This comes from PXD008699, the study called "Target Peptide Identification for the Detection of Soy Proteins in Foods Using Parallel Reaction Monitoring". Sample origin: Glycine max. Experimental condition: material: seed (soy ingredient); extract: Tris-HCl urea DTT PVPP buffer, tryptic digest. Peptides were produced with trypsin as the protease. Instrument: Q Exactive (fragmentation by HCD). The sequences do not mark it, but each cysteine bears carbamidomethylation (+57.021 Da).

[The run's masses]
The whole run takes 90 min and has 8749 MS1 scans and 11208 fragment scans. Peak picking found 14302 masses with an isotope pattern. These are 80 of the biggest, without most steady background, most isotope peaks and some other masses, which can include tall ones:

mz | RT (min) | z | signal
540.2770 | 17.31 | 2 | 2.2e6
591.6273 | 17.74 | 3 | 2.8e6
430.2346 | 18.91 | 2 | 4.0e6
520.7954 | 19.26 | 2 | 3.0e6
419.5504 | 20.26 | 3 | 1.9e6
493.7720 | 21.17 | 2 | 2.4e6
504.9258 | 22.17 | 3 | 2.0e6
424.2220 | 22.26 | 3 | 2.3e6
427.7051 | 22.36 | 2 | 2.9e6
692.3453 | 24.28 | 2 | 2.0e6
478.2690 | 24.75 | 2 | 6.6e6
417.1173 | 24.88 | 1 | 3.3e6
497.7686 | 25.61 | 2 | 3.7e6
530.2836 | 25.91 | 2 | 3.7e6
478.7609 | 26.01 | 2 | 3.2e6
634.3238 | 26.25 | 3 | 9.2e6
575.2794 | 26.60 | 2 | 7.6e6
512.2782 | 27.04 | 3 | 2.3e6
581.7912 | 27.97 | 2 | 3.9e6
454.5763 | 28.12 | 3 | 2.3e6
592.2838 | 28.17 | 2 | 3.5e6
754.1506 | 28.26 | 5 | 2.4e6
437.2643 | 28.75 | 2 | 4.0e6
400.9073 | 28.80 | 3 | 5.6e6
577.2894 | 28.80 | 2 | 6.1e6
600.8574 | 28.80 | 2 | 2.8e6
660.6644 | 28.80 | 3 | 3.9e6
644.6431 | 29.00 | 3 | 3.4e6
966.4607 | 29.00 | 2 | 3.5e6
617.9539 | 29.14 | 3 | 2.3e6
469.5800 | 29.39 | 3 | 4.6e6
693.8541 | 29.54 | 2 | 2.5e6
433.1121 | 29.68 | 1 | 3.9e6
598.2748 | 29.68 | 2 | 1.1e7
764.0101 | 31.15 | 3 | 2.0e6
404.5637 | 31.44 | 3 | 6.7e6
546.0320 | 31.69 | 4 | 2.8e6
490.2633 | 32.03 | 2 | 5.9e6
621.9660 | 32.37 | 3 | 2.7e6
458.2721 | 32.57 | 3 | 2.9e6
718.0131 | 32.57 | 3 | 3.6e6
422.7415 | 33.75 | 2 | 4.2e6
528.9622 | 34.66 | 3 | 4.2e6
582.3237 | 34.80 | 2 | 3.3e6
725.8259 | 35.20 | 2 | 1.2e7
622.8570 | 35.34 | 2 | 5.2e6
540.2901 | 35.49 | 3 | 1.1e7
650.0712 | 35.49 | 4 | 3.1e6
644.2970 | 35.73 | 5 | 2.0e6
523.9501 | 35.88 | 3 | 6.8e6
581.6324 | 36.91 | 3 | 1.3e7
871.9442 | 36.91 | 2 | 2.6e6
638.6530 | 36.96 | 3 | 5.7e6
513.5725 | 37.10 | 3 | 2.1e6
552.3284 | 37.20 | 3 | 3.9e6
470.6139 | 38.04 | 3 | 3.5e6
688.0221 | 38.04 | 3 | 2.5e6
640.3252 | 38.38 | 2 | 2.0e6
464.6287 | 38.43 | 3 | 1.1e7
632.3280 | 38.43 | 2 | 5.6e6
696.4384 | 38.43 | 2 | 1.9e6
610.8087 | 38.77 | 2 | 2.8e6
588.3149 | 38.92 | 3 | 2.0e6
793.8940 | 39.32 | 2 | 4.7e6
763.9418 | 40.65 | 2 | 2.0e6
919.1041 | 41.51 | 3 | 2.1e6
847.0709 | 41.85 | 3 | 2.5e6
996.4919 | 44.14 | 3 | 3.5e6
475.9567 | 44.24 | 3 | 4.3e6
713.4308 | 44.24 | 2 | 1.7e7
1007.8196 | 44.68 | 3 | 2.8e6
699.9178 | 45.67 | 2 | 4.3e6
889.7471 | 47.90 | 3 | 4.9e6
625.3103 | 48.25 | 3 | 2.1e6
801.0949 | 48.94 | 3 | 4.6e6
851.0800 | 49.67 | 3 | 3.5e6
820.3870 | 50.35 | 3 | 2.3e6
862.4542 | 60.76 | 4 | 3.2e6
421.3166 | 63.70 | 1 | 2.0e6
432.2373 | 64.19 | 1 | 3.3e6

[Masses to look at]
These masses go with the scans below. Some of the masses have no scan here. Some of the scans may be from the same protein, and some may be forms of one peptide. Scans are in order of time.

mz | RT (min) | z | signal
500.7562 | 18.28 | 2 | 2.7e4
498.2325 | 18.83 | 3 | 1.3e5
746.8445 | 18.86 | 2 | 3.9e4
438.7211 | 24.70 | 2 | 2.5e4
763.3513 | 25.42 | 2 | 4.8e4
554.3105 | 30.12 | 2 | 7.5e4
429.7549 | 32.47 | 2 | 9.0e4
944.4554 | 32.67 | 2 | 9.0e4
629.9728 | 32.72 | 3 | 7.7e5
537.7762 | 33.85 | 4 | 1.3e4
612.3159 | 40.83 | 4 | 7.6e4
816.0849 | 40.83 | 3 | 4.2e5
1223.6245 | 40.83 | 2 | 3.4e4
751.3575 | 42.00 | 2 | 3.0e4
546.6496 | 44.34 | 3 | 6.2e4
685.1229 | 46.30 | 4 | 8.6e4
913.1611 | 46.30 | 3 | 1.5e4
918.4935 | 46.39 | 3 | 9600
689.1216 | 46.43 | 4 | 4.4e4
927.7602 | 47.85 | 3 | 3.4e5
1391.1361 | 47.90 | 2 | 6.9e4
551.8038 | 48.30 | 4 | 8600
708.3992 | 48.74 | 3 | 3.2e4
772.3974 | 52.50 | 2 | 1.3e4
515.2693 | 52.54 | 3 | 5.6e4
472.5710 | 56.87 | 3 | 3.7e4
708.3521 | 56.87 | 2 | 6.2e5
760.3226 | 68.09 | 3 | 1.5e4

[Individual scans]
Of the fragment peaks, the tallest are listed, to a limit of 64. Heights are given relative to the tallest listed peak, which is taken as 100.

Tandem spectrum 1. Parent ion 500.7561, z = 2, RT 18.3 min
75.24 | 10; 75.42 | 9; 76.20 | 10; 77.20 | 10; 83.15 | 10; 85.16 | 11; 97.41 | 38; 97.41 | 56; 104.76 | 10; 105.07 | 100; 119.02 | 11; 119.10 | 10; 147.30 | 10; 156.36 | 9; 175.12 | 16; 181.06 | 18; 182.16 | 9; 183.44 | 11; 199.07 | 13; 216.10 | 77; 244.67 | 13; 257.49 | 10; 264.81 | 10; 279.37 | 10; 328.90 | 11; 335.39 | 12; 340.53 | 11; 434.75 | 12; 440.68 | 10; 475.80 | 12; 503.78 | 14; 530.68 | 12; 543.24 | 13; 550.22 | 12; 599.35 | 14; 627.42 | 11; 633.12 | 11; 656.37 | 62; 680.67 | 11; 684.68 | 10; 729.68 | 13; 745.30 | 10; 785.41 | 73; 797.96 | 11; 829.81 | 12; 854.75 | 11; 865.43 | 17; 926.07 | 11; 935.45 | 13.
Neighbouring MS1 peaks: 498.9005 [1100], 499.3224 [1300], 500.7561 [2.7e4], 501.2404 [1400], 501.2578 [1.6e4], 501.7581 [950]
Peak assignments: [(216.10, "b2"), (785.41, "y7"), (656.37, "y6"), (175.12, "y1"), (599.35, "y5"), (199.07, "b2-NH3")]
Candidates, best first:
* SQEGPVVER: high
From: Cupin type-1 domain-containing protein (LOC100780895, K7K4G2)

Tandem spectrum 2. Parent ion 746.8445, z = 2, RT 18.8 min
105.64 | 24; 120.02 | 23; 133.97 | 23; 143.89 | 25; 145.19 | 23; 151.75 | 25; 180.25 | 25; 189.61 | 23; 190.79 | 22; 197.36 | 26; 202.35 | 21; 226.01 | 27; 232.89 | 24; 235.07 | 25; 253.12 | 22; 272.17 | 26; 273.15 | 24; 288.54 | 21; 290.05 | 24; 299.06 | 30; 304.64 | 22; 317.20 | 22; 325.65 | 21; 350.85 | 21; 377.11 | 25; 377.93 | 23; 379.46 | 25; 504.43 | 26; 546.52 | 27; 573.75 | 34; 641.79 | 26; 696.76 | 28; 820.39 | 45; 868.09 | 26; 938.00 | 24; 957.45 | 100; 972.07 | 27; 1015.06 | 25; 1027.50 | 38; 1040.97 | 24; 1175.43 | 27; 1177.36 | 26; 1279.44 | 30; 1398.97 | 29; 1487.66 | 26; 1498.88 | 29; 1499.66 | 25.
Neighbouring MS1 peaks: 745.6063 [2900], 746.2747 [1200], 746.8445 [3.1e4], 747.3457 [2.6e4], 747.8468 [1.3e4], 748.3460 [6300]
Peak assignments: [(957.45, "y8"), (820.39, "y7"), (235.07, "b2")]
Candidates, best first:
* SM(+15.99)STIHYNSHATK: fairly high
From: Sucrose-binding protein (SBP, Q04672)

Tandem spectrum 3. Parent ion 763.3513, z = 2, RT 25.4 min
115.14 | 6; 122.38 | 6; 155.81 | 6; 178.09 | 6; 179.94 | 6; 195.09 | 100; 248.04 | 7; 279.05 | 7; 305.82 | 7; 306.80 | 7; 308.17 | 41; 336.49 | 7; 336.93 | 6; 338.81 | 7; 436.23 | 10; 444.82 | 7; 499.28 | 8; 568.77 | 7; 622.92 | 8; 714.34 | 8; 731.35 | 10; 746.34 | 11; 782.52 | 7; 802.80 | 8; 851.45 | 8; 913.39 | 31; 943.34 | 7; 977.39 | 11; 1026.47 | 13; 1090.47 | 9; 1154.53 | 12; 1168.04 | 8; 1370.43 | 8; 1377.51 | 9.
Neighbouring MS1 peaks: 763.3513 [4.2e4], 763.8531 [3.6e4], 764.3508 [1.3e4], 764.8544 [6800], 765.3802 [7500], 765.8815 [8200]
Peak assignments: [(195.09, "b2"), (308.17, "b3"), (913.39, "y8-CH4SO"), (1026.47, "y9-CH4SO"), (1154.53, "y10-CH4SO"), (977.39, "y8"), (436.23, "b4"), (731.35, "prec-CH4SO++"), (1090.47, "y9")]
Candidates, best first:
* GHLQISCPHM(+15.99)SSR: fairly high
From: Sucrose-binding protein (SBP, Q04672)

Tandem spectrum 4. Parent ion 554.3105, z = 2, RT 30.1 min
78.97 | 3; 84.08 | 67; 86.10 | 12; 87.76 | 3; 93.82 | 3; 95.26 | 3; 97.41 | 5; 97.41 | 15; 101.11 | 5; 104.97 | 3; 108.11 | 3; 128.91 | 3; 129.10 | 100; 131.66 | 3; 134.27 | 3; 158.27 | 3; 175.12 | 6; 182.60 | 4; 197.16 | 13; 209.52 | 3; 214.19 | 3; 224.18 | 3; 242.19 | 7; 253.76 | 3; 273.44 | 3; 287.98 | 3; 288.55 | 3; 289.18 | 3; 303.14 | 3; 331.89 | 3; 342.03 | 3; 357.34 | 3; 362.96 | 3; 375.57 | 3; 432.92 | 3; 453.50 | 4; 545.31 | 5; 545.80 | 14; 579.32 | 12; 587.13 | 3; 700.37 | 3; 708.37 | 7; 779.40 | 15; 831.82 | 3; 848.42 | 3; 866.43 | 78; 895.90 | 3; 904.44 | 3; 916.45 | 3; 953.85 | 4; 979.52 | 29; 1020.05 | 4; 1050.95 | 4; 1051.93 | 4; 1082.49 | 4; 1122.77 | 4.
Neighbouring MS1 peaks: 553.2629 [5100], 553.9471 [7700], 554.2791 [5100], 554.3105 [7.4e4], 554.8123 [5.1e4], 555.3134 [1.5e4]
Peak assignments: [(866.43, "y7"), (84.08, "imm K-NH3"), (979.52, "y8"), (779.40, "y6"), (545.80, "prec-NH3++"), (86.10, "imm L/I"), (242.19, "b2"), (175.12, "y1"), (101.11, "a1"), (545.31, "prec-H2O++"), (848.42, "y7-H2O"), (214.19, "a2"), (224.18, "b2-H2O")]
Candidates, best first:
* KLSQESFLR: high
From: MADS-box domain-containing protein (GLYMA_20G050400, A0A0R0E743)

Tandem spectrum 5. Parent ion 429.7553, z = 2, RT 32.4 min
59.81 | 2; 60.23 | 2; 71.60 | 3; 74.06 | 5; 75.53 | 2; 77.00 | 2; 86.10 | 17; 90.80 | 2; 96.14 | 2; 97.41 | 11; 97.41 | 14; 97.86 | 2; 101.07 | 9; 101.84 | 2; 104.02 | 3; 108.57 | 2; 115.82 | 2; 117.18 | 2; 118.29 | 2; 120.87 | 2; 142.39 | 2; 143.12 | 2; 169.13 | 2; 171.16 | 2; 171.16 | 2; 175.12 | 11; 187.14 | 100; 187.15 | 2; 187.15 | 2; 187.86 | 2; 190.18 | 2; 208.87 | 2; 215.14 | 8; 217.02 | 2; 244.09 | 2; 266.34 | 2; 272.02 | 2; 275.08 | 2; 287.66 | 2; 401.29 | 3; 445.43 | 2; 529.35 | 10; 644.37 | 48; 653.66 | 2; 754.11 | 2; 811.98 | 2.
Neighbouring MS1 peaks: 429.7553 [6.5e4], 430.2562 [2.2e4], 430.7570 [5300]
Peak assignments: [(187.14, "a2"), (644.37, "y5"), (86.10, "imm L/I"), (175.12, "y1"), (529.35, "y4"), (101.07, "imm Q"), (215.14, "b2"), (74.06, "a1"), (401.29, "y3"), (244.09, "internal DQ")]
Candidates, best first:
* TIDQLLR: fairly high
From: Cupin type-1 domain-containing protein (LOC100780895, K7K4G2)

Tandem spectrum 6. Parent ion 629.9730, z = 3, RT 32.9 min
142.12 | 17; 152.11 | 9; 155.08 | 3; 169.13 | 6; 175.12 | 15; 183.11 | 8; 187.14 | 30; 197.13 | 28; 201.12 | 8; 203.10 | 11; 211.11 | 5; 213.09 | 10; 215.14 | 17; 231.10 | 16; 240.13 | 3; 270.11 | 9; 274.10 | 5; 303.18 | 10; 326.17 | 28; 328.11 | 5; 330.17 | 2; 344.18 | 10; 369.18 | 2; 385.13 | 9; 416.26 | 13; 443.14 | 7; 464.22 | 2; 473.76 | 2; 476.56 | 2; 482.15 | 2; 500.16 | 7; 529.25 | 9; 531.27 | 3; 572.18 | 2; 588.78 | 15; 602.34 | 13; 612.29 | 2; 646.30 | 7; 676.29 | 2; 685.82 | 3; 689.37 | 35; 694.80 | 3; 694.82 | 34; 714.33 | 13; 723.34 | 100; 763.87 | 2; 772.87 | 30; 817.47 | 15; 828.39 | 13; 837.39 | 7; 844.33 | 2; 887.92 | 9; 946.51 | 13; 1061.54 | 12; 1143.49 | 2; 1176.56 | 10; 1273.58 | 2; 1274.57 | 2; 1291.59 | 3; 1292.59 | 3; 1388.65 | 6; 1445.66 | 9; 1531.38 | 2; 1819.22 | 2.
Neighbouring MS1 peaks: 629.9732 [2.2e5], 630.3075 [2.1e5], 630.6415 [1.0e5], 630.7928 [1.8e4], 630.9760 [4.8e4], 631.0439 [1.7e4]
Peak assignments: [(723.34, "y12++"), (689.37, "y5"), (694.82, "y11++"), (772.87, "y13++"), (187.14, "a2"), (197.13, "b2-H2O"), (326.17, "b3-H2O"), (215.14, "b2"), (231.10, "internal TE"), (175.12, "y1"), (817.47, "y6"), (588.78, "y9++"), (602.34, "y4"), (714.33, "y12-H2O++"), (828.39, "y14-H2O++"), (416.26, "y3"), (946.51, "y7"), (1061.54, "y8"), (203.10, "internal TE-CO"), (303.18, "y2"), (344.18, "b3"), (213.09, "internal PD"), (1176.56, "y9"), (270.11, "internal GPD"), (385.13, "internal GPDD"), (1445.66, "y12"), (887.92, "y15++"), (646.30, "y10++"), (443.14, "internal PDDD"), (837.39, "y14++"), (1388.65, "y11"), (328.11, "internal PDD"), (1292.59, "y10 M+1"), (1291.59, "y10"), (685.82, "y11-H2O++"), (531.27, "y8++"), (155.08, "internal GP"), (763.87, "y13-H2O++"), (1274.57, "y10-NH3"), (572.18, "internal PDDDE"), (369.18, "internal VGPD"), (330.17, "internal TEV"), (473.76, "y7++"), (1273.58, "y10-H2O")]
Candidates, best first:
* LTEVGPDDDEKSWLQR: high
From: Sucrose-binding protein (SBP, Q04672)

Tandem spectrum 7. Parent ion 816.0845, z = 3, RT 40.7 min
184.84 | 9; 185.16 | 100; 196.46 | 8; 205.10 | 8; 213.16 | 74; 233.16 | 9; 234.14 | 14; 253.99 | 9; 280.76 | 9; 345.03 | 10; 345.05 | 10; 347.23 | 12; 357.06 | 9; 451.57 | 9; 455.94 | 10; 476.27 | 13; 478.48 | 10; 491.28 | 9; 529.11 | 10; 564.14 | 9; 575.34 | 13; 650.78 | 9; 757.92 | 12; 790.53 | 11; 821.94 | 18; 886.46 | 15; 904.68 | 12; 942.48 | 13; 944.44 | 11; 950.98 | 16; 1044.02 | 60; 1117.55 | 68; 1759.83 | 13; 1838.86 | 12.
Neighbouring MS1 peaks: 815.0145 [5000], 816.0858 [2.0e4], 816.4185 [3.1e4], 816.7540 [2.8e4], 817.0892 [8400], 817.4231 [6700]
Peak assignments: [(185.16, "a2"), (213.16, "b2"), (1117.55, "y19++"), (1044.02, "y18++"), (821.94, "y14++"), (950.98, "y16++"), (886.46, "y15++"), (234.14, "y2"), (476.27, "y4"), (942.48, "y16-NH3++"), (575.34, "y5"), (347.23, "y3"), (205.10, "internal FG")]
Candidates, best first:
* VLFGEEEEQRQQEGVIVELSK: fairly high
From: Beta-conglycinin beta subunit 1 (CG-4, P25974)

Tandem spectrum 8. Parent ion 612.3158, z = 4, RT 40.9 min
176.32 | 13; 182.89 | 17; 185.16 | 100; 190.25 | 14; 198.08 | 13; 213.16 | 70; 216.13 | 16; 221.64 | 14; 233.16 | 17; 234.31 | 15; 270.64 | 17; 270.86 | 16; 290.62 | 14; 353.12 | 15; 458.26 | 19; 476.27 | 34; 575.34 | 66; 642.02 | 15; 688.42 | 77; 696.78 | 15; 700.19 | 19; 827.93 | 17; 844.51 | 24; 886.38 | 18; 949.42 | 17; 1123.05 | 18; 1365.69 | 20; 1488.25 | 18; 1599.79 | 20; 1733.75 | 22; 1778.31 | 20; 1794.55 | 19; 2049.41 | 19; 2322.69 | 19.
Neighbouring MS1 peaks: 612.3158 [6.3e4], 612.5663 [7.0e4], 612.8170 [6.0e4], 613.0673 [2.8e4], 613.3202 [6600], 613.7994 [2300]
The same neutral mass as scan 7, at another charge and at about the same time. The peaks in common include scan 7's b2, y4 and y5.
Peak assignments: [(185.16, "a2"), (688.42, "y6"), (213.16, "b2"), (575.34, "y5"), (476.27, "y4"), (844.51, "y8"), (458.26, "y4-H2O"), (216.13, "y2-H2O")]
Candidates, best first:
* VLFGEEEEQRQQEGVIVELSK: fairly high
From: Beta-conglycinin beta subunit 1 (CG-4, P25974)

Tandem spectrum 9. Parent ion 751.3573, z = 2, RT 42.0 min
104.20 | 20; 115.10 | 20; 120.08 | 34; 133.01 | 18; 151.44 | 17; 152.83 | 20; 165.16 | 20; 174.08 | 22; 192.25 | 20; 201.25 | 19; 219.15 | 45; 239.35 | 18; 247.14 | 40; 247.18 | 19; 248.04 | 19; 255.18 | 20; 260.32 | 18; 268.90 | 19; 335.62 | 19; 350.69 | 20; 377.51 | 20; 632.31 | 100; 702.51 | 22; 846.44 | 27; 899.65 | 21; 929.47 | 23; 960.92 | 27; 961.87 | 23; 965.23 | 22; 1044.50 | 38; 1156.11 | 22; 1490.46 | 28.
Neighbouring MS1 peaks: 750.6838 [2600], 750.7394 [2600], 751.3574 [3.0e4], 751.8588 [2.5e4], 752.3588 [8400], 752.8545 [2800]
Peak assignments: [(632.31, "y7"), (219.15, "a2"), (247.14, "b2"), (1044.50, "y11-CH4SO"), (120.08, "imm F"), (846.44, "y9")]
Candidates, best first:
* VFFDM(+15.99)TIGGQSAGR: low
From: Peptidyl-prolyl cis-trans isomerase 1 (Cyp1, Q8W171) (or a close relative), if the peptide is right

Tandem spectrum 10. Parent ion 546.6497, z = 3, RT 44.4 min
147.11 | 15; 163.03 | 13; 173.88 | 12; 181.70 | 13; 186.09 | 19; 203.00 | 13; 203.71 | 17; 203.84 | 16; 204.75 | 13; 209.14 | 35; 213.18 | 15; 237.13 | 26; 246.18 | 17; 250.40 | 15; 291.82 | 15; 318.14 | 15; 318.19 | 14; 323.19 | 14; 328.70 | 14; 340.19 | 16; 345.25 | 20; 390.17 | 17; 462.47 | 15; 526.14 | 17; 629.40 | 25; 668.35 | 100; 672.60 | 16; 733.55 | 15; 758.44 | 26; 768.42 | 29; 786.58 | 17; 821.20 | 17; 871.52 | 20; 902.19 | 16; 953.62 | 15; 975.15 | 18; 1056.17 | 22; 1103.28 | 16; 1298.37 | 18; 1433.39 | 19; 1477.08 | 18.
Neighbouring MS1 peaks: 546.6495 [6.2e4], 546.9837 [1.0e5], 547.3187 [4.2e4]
Peak assignments: [(668.35, "b6"), (209.14, "a2"), (237.13, "b2"), (758.44, "y7"), (629.40, "y6"), (345.25, "y3"), (871.52, "y8"), (246.18, "y2"), (147.11, "y1"), (318.19, "b3-H2O")]
Candidates, best first:
* HVVFGQVIEGLNVVK: high
From: Peptidyl-prolyl cis-trans isomerase 1 (Cyp1, Q8W171)

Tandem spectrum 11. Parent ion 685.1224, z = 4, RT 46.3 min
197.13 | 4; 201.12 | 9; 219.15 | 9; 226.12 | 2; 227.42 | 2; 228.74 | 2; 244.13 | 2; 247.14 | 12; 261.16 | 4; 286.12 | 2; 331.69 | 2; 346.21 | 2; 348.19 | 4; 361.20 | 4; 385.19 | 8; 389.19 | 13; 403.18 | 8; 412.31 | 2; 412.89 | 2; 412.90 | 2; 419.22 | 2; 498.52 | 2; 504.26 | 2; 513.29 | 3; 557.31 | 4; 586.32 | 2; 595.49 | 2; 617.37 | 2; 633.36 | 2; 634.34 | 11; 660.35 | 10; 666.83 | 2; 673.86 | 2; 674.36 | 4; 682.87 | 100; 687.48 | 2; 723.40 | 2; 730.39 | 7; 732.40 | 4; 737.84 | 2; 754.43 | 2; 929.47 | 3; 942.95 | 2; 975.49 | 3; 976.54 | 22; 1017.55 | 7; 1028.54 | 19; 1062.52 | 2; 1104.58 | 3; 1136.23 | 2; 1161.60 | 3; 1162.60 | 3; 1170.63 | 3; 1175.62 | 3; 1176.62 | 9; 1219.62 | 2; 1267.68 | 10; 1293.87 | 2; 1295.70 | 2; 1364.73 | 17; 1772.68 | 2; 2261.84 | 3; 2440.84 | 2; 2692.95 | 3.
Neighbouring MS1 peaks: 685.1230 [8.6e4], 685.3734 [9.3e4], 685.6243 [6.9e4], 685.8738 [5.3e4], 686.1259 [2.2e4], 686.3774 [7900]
Peak assignments: [(682.87, "y13++"), (976.54, "y9"), (1028.54, "b10"), (1364.73, "y13"), (389.19, "internal PPGH"), (247.14, "internal VF"), (634.34, "y12++"), (1267.68, "y12"), (201.12, "b2"), (219.15, "internal VF-CO"), (385.19, "internal PGMV"), (403.18, "b4"), (261.16, "y2"), (557.31, "y10++"), (732.40, "y14++"), (197.13, "internal VP"), (348.19, "y3"), (674.36, "y13-H2O++ M+1"), (929.47, "b9"), (1170.63, "y11"), (1175.62, "b11"), (723.40, "b7-H2O"), (419.22, "y4"), (346.21, "internal VFV"), (633.36, "y6"), (673.86, "y13-H2O++"), (244.13, "y2-NH3"), (286.12, "internal PGM")]
Candidates, best first:
* ISSDLKPGMVFVVPPGHPFVTIASNK: high
From: Sucrose-binding protein (SBP, Q04672)

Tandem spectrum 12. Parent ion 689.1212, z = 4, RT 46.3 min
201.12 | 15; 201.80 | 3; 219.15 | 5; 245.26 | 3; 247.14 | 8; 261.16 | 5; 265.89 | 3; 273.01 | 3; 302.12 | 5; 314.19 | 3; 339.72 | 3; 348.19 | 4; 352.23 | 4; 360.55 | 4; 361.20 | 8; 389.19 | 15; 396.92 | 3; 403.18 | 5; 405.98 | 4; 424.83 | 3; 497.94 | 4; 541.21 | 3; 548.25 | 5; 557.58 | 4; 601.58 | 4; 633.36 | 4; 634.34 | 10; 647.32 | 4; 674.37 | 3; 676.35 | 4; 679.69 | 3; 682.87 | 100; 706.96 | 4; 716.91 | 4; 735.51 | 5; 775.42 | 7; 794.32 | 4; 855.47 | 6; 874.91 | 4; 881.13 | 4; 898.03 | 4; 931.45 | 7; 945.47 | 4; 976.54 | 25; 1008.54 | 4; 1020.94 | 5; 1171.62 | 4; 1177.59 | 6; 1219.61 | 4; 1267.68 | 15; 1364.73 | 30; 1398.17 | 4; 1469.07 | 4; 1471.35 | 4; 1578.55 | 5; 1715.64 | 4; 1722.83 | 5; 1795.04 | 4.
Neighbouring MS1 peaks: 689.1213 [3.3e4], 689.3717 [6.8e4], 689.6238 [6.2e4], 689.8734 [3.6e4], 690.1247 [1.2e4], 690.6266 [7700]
Against scan 11, this peptide measures about 16.00 Da heavier. Shared peaks include scan 11's y2, y3, y6, y9, y12, y12++, y13 and y13++. Moved by the same mass: that scan's b9 to 945.47.
Peak assignments: [(682.87, "y13++"), (1364.73, "y13"), (976.54, "y9"), (1267.68, "y12"), (201.12, "b2"), (389.19, "internal PPGH"), (634.34, "y12++"), (247.14, "internal VF"), (855.47, "y16++"), (302.12, "internal PGM(+15.99)"), (261.16, "y2"), (548.25, "internal PGM(+15.99)VF"), (219.15, "internal VF-CO"), (403.18, "b4"), (633.36, "y6"), (647.32, "internal PGM(+15.99)VFV"), (945.47, "b9"), (348.19, "y3")]
Candidates, best first:
* ISSDLKPGM(+15.99)VFVVPPGHPFVTIASNK: fairly high
From: Sucrose-binding protein (SBP, Q04672)

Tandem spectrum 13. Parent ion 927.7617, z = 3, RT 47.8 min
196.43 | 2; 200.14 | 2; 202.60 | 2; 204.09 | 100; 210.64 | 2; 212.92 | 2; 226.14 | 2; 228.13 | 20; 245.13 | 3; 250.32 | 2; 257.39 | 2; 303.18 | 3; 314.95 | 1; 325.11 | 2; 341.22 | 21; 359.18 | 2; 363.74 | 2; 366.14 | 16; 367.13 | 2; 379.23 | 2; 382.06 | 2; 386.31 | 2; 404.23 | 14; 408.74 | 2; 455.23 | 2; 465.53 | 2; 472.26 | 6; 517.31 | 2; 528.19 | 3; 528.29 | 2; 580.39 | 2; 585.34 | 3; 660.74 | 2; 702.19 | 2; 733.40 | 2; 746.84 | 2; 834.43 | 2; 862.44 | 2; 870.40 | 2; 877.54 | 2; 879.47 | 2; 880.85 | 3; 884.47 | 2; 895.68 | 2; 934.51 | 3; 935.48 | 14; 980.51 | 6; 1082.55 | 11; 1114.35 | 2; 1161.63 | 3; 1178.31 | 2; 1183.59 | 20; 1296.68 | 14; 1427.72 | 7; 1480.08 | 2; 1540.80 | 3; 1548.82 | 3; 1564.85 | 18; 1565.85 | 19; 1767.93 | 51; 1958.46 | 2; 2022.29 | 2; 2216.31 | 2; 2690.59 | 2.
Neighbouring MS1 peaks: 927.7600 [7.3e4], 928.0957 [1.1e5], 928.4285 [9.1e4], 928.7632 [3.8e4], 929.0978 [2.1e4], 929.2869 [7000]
Peak assignments: [(204.09, "ox HexNAc"), (1767.93, "Y1"), (341.22, "b3"), (228.13, "b2"), (1565.85, "Y0 M+1"), (1564.85, "Y0"), (366.14, "ox HexHexNAc"), (404.23, "y3"), (472.26, "b4"), (980.51, "y8"), (585.34, "b5"), (934.51, "b8"), (245.13, "internal LM"), (303.18, "y2"), (528.19, "ox Hex2HexNAc"), (1161.63, "b10"), (884.47, "Y1++"), (455.23, "b4-NH3"), (879.47, "y7"), (359.18, "internal NLM"), (517.31, "y4"), (862.44, "y7-NH3"), (200.14, "a2")]
Candidates, best first:
* LNLMLTFTN(+1216.42)ITQR: fairly high
From: Sucrose-binding protein (SBP, Q04672)

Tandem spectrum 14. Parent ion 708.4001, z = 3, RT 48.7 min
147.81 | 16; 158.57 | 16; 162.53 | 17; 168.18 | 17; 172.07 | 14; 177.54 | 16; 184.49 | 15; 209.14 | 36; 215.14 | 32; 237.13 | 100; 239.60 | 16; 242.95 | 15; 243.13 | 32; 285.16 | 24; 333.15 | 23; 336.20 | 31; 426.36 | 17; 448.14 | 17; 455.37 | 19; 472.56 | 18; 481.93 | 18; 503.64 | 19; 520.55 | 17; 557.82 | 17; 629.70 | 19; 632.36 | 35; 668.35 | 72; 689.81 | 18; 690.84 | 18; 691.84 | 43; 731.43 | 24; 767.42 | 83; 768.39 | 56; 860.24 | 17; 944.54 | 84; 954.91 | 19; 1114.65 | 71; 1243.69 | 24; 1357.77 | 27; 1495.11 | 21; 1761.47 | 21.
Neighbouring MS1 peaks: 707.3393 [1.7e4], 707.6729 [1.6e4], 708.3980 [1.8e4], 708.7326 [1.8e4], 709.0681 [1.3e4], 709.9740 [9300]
Compared with scan 10, this peptide measures about 485.25 Da heavier. Recurring here: that scan's b2 and b6. Shifted by that mass: scan 10's y1 to 632.36 (y5 here), y2 to 731.43 (y6 here), y6 to 1114.65 (y10 here), y7 to 1243.69 (y11 here).
Peak assignments: [(237.13, "b2"), (944.54, "y8"), (767.42, "b7"), (668.35, "b6"), (1114.65, "y10"), (209.14, "a2"), (632.36, "y5"), (243.13, "internal IE"), (215.14, "internal IE-CO"), (336.20, "b3"), (1243.69, "y11"), (731.43, "y6"), (285.16, "internal GQV"), (333.15, "internal FGQ"), (557.82, "y10++")]
Candidates, best first:
* HVVFGQVIEGLNVVKDIEK: high
From: Peptidyl-prolyl cis-trans isomerase 1 (Cyp1, Q8W171)

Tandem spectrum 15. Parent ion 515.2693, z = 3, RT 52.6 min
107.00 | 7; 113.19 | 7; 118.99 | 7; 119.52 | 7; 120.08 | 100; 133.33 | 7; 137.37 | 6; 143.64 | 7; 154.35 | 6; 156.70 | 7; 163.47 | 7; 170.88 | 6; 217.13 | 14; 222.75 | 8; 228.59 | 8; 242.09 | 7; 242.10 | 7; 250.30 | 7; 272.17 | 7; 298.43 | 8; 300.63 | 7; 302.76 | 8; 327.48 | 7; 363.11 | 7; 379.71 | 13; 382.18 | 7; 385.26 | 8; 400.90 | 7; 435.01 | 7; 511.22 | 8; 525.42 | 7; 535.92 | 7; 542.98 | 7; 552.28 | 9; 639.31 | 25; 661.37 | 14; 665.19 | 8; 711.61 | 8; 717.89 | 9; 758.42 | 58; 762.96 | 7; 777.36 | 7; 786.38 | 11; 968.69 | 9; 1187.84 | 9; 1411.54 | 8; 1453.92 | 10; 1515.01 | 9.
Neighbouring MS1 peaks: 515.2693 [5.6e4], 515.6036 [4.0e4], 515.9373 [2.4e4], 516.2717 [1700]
Peak assignments: [(120.08, "imm F"), (758.42, "y6"), (639.31, "b5"), (661.37, "y5"), (379.71, "y6++"), (786.38, "b6"), (385.26, "y3"), (272.17, "y2"), (382.18, "internal SFF")]
Candidates, best first:
* KESFFFPFELPR: fairly high
From: Sucrose-binding protein (SBP, Q04672)

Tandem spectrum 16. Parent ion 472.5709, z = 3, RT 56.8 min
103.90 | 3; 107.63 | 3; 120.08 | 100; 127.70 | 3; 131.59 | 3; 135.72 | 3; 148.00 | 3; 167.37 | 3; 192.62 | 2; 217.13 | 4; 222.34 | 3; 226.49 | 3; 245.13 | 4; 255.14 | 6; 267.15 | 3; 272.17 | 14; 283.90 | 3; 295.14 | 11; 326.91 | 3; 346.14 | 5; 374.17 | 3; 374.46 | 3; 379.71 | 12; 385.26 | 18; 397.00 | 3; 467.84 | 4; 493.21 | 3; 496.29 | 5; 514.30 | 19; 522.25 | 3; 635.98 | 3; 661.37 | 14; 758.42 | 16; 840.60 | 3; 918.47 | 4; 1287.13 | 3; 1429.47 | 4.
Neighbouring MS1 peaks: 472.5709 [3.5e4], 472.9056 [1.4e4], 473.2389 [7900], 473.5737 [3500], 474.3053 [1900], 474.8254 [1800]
Compared with scan 15, the neutral mass is about 128.10 Da lighter. Shared peaks include scan 15's y2, y3, y5, y6 and y6++.
Peak assignments: [(120.08, "imm F"), (514.30, "y4"), (385.26, "y3"), (758.42, "y6"), (272.17, "y2"), (661.37, "y5"), (379.71, "y6++"), (295.14, "internal FF"), (255.14, "y2-NH3"), (346.14, "b3-H2O"), (496.29, "y4-H2O"), (217.13, "internal FP-CO"), (245.13, "internal FP"), (267.15, "internal FF-CO"), (374.17, "internal PFE"), (493.21, "b4-H2O")]
Candidates, best first:
* ESFFFPFELPR: high
From: Sucrose-binding protein (SBP, Q04672)

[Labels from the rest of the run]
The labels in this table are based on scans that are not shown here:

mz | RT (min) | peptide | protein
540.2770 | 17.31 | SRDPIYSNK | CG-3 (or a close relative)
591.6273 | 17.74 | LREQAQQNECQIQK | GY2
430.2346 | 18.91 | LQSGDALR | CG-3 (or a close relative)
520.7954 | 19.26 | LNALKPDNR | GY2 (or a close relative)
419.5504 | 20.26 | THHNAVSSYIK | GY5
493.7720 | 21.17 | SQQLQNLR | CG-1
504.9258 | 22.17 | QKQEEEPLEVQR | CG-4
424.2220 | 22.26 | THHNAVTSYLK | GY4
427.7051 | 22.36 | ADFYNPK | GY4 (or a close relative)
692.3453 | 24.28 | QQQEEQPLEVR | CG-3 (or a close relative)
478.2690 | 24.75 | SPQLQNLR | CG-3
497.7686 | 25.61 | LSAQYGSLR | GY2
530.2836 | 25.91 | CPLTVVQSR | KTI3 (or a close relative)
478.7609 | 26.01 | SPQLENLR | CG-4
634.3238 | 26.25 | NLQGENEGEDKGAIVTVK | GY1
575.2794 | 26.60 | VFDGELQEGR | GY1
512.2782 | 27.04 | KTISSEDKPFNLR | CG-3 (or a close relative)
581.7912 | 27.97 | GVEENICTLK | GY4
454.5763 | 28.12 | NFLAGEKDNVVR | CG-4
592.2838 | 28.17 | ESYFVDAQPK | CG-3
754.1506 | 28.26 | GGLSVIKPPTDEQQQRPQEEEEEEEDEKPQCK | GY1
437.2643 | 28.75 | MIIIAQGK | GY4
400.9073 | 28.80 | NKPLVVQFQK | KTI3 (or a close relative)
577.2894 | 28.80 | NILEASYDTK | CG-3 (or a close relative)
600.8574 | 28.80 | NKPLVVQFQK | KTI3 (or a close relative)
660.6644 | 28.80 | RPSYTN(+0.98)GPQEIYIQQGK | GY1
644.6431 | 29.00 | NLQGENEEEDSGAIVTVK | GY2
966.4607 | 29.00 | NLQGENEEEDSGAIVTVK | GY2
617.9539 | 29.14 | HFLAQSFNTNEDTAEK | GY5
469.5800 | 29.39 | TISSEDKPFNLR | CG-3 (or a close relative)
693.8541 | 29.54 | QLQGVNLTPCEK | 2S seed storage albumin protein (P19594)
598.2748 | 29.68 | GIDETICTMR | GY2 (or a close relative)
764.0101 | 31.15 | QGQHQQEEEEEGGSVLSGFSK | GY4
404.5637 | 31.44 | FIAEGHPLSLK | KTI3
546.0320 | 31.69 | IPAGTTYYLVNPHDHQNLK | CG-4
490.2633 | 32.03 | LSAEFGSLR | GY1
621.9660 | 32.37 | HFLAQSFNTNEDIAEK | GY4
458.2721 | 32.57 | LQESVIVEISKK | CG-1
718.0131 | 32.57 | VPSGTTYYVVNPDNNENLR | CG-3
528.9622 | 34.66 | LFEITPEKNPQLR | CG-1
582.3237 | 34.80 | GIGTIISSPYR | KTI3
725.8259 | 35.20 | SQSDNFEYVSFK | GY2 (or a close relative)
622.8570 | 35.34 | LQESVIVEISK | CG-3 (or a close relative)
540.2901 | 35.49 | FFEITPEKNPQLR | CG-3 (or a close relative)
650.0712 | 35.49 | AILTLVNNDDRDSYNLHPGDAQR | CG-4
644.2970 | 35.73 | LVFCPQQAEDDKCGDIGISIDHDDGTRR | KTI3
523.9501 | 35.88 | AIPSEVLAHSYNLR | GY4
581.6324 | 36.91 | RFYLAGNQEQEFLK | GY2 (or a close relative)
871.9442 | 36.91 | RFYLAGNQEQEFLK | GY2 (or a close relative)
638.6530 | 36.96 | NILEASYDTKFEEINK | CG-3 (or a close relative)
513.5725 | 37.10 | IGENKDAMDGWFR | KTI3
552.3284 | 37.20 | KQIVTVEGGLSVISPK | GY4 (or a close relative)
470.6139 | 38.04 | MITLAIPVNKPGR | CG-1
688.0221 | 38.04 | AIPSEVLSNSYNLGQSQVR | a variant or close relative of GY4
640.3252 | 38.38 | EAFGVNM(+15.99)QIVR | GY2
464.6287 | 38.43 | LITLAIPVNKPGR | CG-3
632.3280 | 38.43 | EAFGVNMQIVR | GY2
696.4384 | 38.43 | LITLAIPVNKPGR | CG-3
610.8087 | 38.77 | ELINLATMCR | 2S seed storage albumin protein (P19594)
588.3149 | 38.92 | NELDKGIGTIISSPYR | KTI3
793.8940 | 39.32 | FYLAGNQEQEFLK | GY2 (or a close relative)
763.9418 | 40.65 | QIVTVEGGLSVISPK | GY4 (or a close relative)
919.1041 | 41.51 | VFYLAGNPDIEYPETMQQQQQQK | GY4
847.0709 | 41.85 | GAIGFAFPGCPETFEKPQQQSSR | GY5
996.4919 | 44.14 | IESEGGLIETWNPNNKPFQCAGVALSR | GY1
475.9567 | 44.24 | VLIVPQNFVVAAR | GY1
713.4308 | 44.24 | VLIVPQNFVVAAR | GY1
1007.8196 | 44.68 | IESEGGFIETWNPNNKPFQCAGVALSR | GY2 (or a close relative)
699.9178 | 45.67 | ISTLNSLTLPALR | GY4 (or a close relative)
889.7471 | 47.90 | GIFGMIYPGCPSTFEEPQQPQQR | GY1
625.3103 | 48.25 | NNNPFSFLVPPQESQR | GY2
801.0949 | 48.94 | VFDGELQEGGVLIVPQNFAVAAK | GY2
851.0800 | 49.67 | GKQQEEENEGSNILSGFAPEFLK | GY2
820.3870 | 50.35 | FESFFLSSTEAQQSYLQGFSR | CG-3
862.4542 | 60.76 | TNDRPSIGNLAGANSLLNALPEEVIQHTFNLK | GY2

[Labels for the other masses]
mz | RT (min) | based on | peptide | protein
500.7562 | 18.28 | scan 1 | SQEGPVVER | Cupin type-1 domain-containing protein (K7K4G2)
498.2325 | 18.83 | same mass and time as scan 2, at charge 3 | SM(+15.99)STIHYNSHATK | SBP
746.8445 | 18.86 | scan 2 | SM(+15.99)STIHYNSHATK | SBP
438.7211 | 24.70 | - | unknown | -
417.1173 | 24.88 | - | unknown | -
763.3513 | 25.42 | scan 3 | GHLQISCPHM(+15.99)SSR | SBP
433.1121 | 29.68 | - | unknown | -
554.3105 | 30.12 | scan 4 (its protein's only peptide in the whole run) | KLSQESFLR | MADS-box domain-containing protein (A0A0R0E743) (rests on one peptide)
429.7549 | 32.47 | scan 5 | TIDQLLR | Cupin type-1 domain-containing protein (K7K4G2)
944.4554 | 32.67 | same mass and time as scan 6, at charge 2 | LTEVGPDDDEKSWLQR | SBP
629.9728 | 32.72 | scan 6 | LTEVGPDDDEKSWLQR | SBP
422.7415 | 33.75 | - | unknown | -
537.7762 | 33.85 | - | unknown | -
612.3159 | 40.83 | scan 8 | VLFGEEEEQRQQEGVIVELSK | CG-4
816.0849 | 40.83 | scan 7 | VLFGEEEEQRQQEGVIVELSK | CG-4
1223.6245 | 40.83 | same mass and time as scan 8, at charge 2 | VLFGEEEEQRQQEGVIVELSK | CG-4
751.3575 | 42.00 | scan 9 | VFFDM(+15.99)TIGGQSAGR (uncertain) | Cyp1 (or a close relative), if the peptide is right
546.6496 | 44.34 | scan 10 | HVVFGQVIEGLNVVK | Cyp1
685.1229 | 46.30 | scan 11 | ISSDLKPGMVFVVPPGHPFVTIASNK | SBP
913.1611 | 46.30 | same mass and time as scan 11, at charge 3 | ISSDLKPGMVFVVPPGHPFVTIASNK | SBP
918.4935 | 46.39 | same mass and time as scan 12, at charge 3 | ISSDLKPGM(+15.99)VFVVPPGHPFVTIASNK | SBP
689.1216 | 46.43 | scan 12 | ISSDLKPGM(+15.99)VFVVPPGHPFVTIASNK | SBP
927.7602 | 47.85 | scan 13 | LNLMLTFTN(+1216.42)ITQR | SBP
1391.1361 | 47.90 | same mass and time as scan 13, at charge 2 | LNLMLTFTN(+1216.42)ITQR | SBP
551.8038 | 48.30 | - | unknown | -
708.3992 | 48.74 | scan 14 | HVVFGQVIEGLNVVKDIEK | Cyp1
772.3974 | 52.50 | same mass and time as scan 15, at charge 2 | KESFFFPFELPR | SBP
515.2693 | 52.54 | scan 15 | KESFFFPFELPR | SBP
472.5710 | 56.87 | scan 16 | ESFFFPFELPR | SBP
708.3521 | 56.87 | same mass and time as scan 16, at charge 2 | ESFFFPFELPR | SBP
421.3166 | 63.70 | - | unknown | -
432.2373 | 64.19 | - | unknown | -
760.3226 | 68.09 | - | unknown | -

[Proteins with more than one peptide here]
- Scans 1 and 5: 2 peptides of Cupin type-1 domain-containing protein (LOC100780895, K7K4G2). These scans cover residues 36-44 and 392-398 of its 614 residues.
- Scans 2, 3, 6, 11, 12, 13, 15 and 16: 7 peptides of Sucrose-binding protein (SBP, Q04672). These scans cover residues 328-369, 378-390, 406-431 and 504-515 of its 524 residues.
- Scans 10 and 14: 2 peptides of Peptidyl-prolyl cis-trans isomerase 1 (Cyp1, Q8W171). These scans cover residues 133-151 of its 172 residues. Scan 9 may belong here too.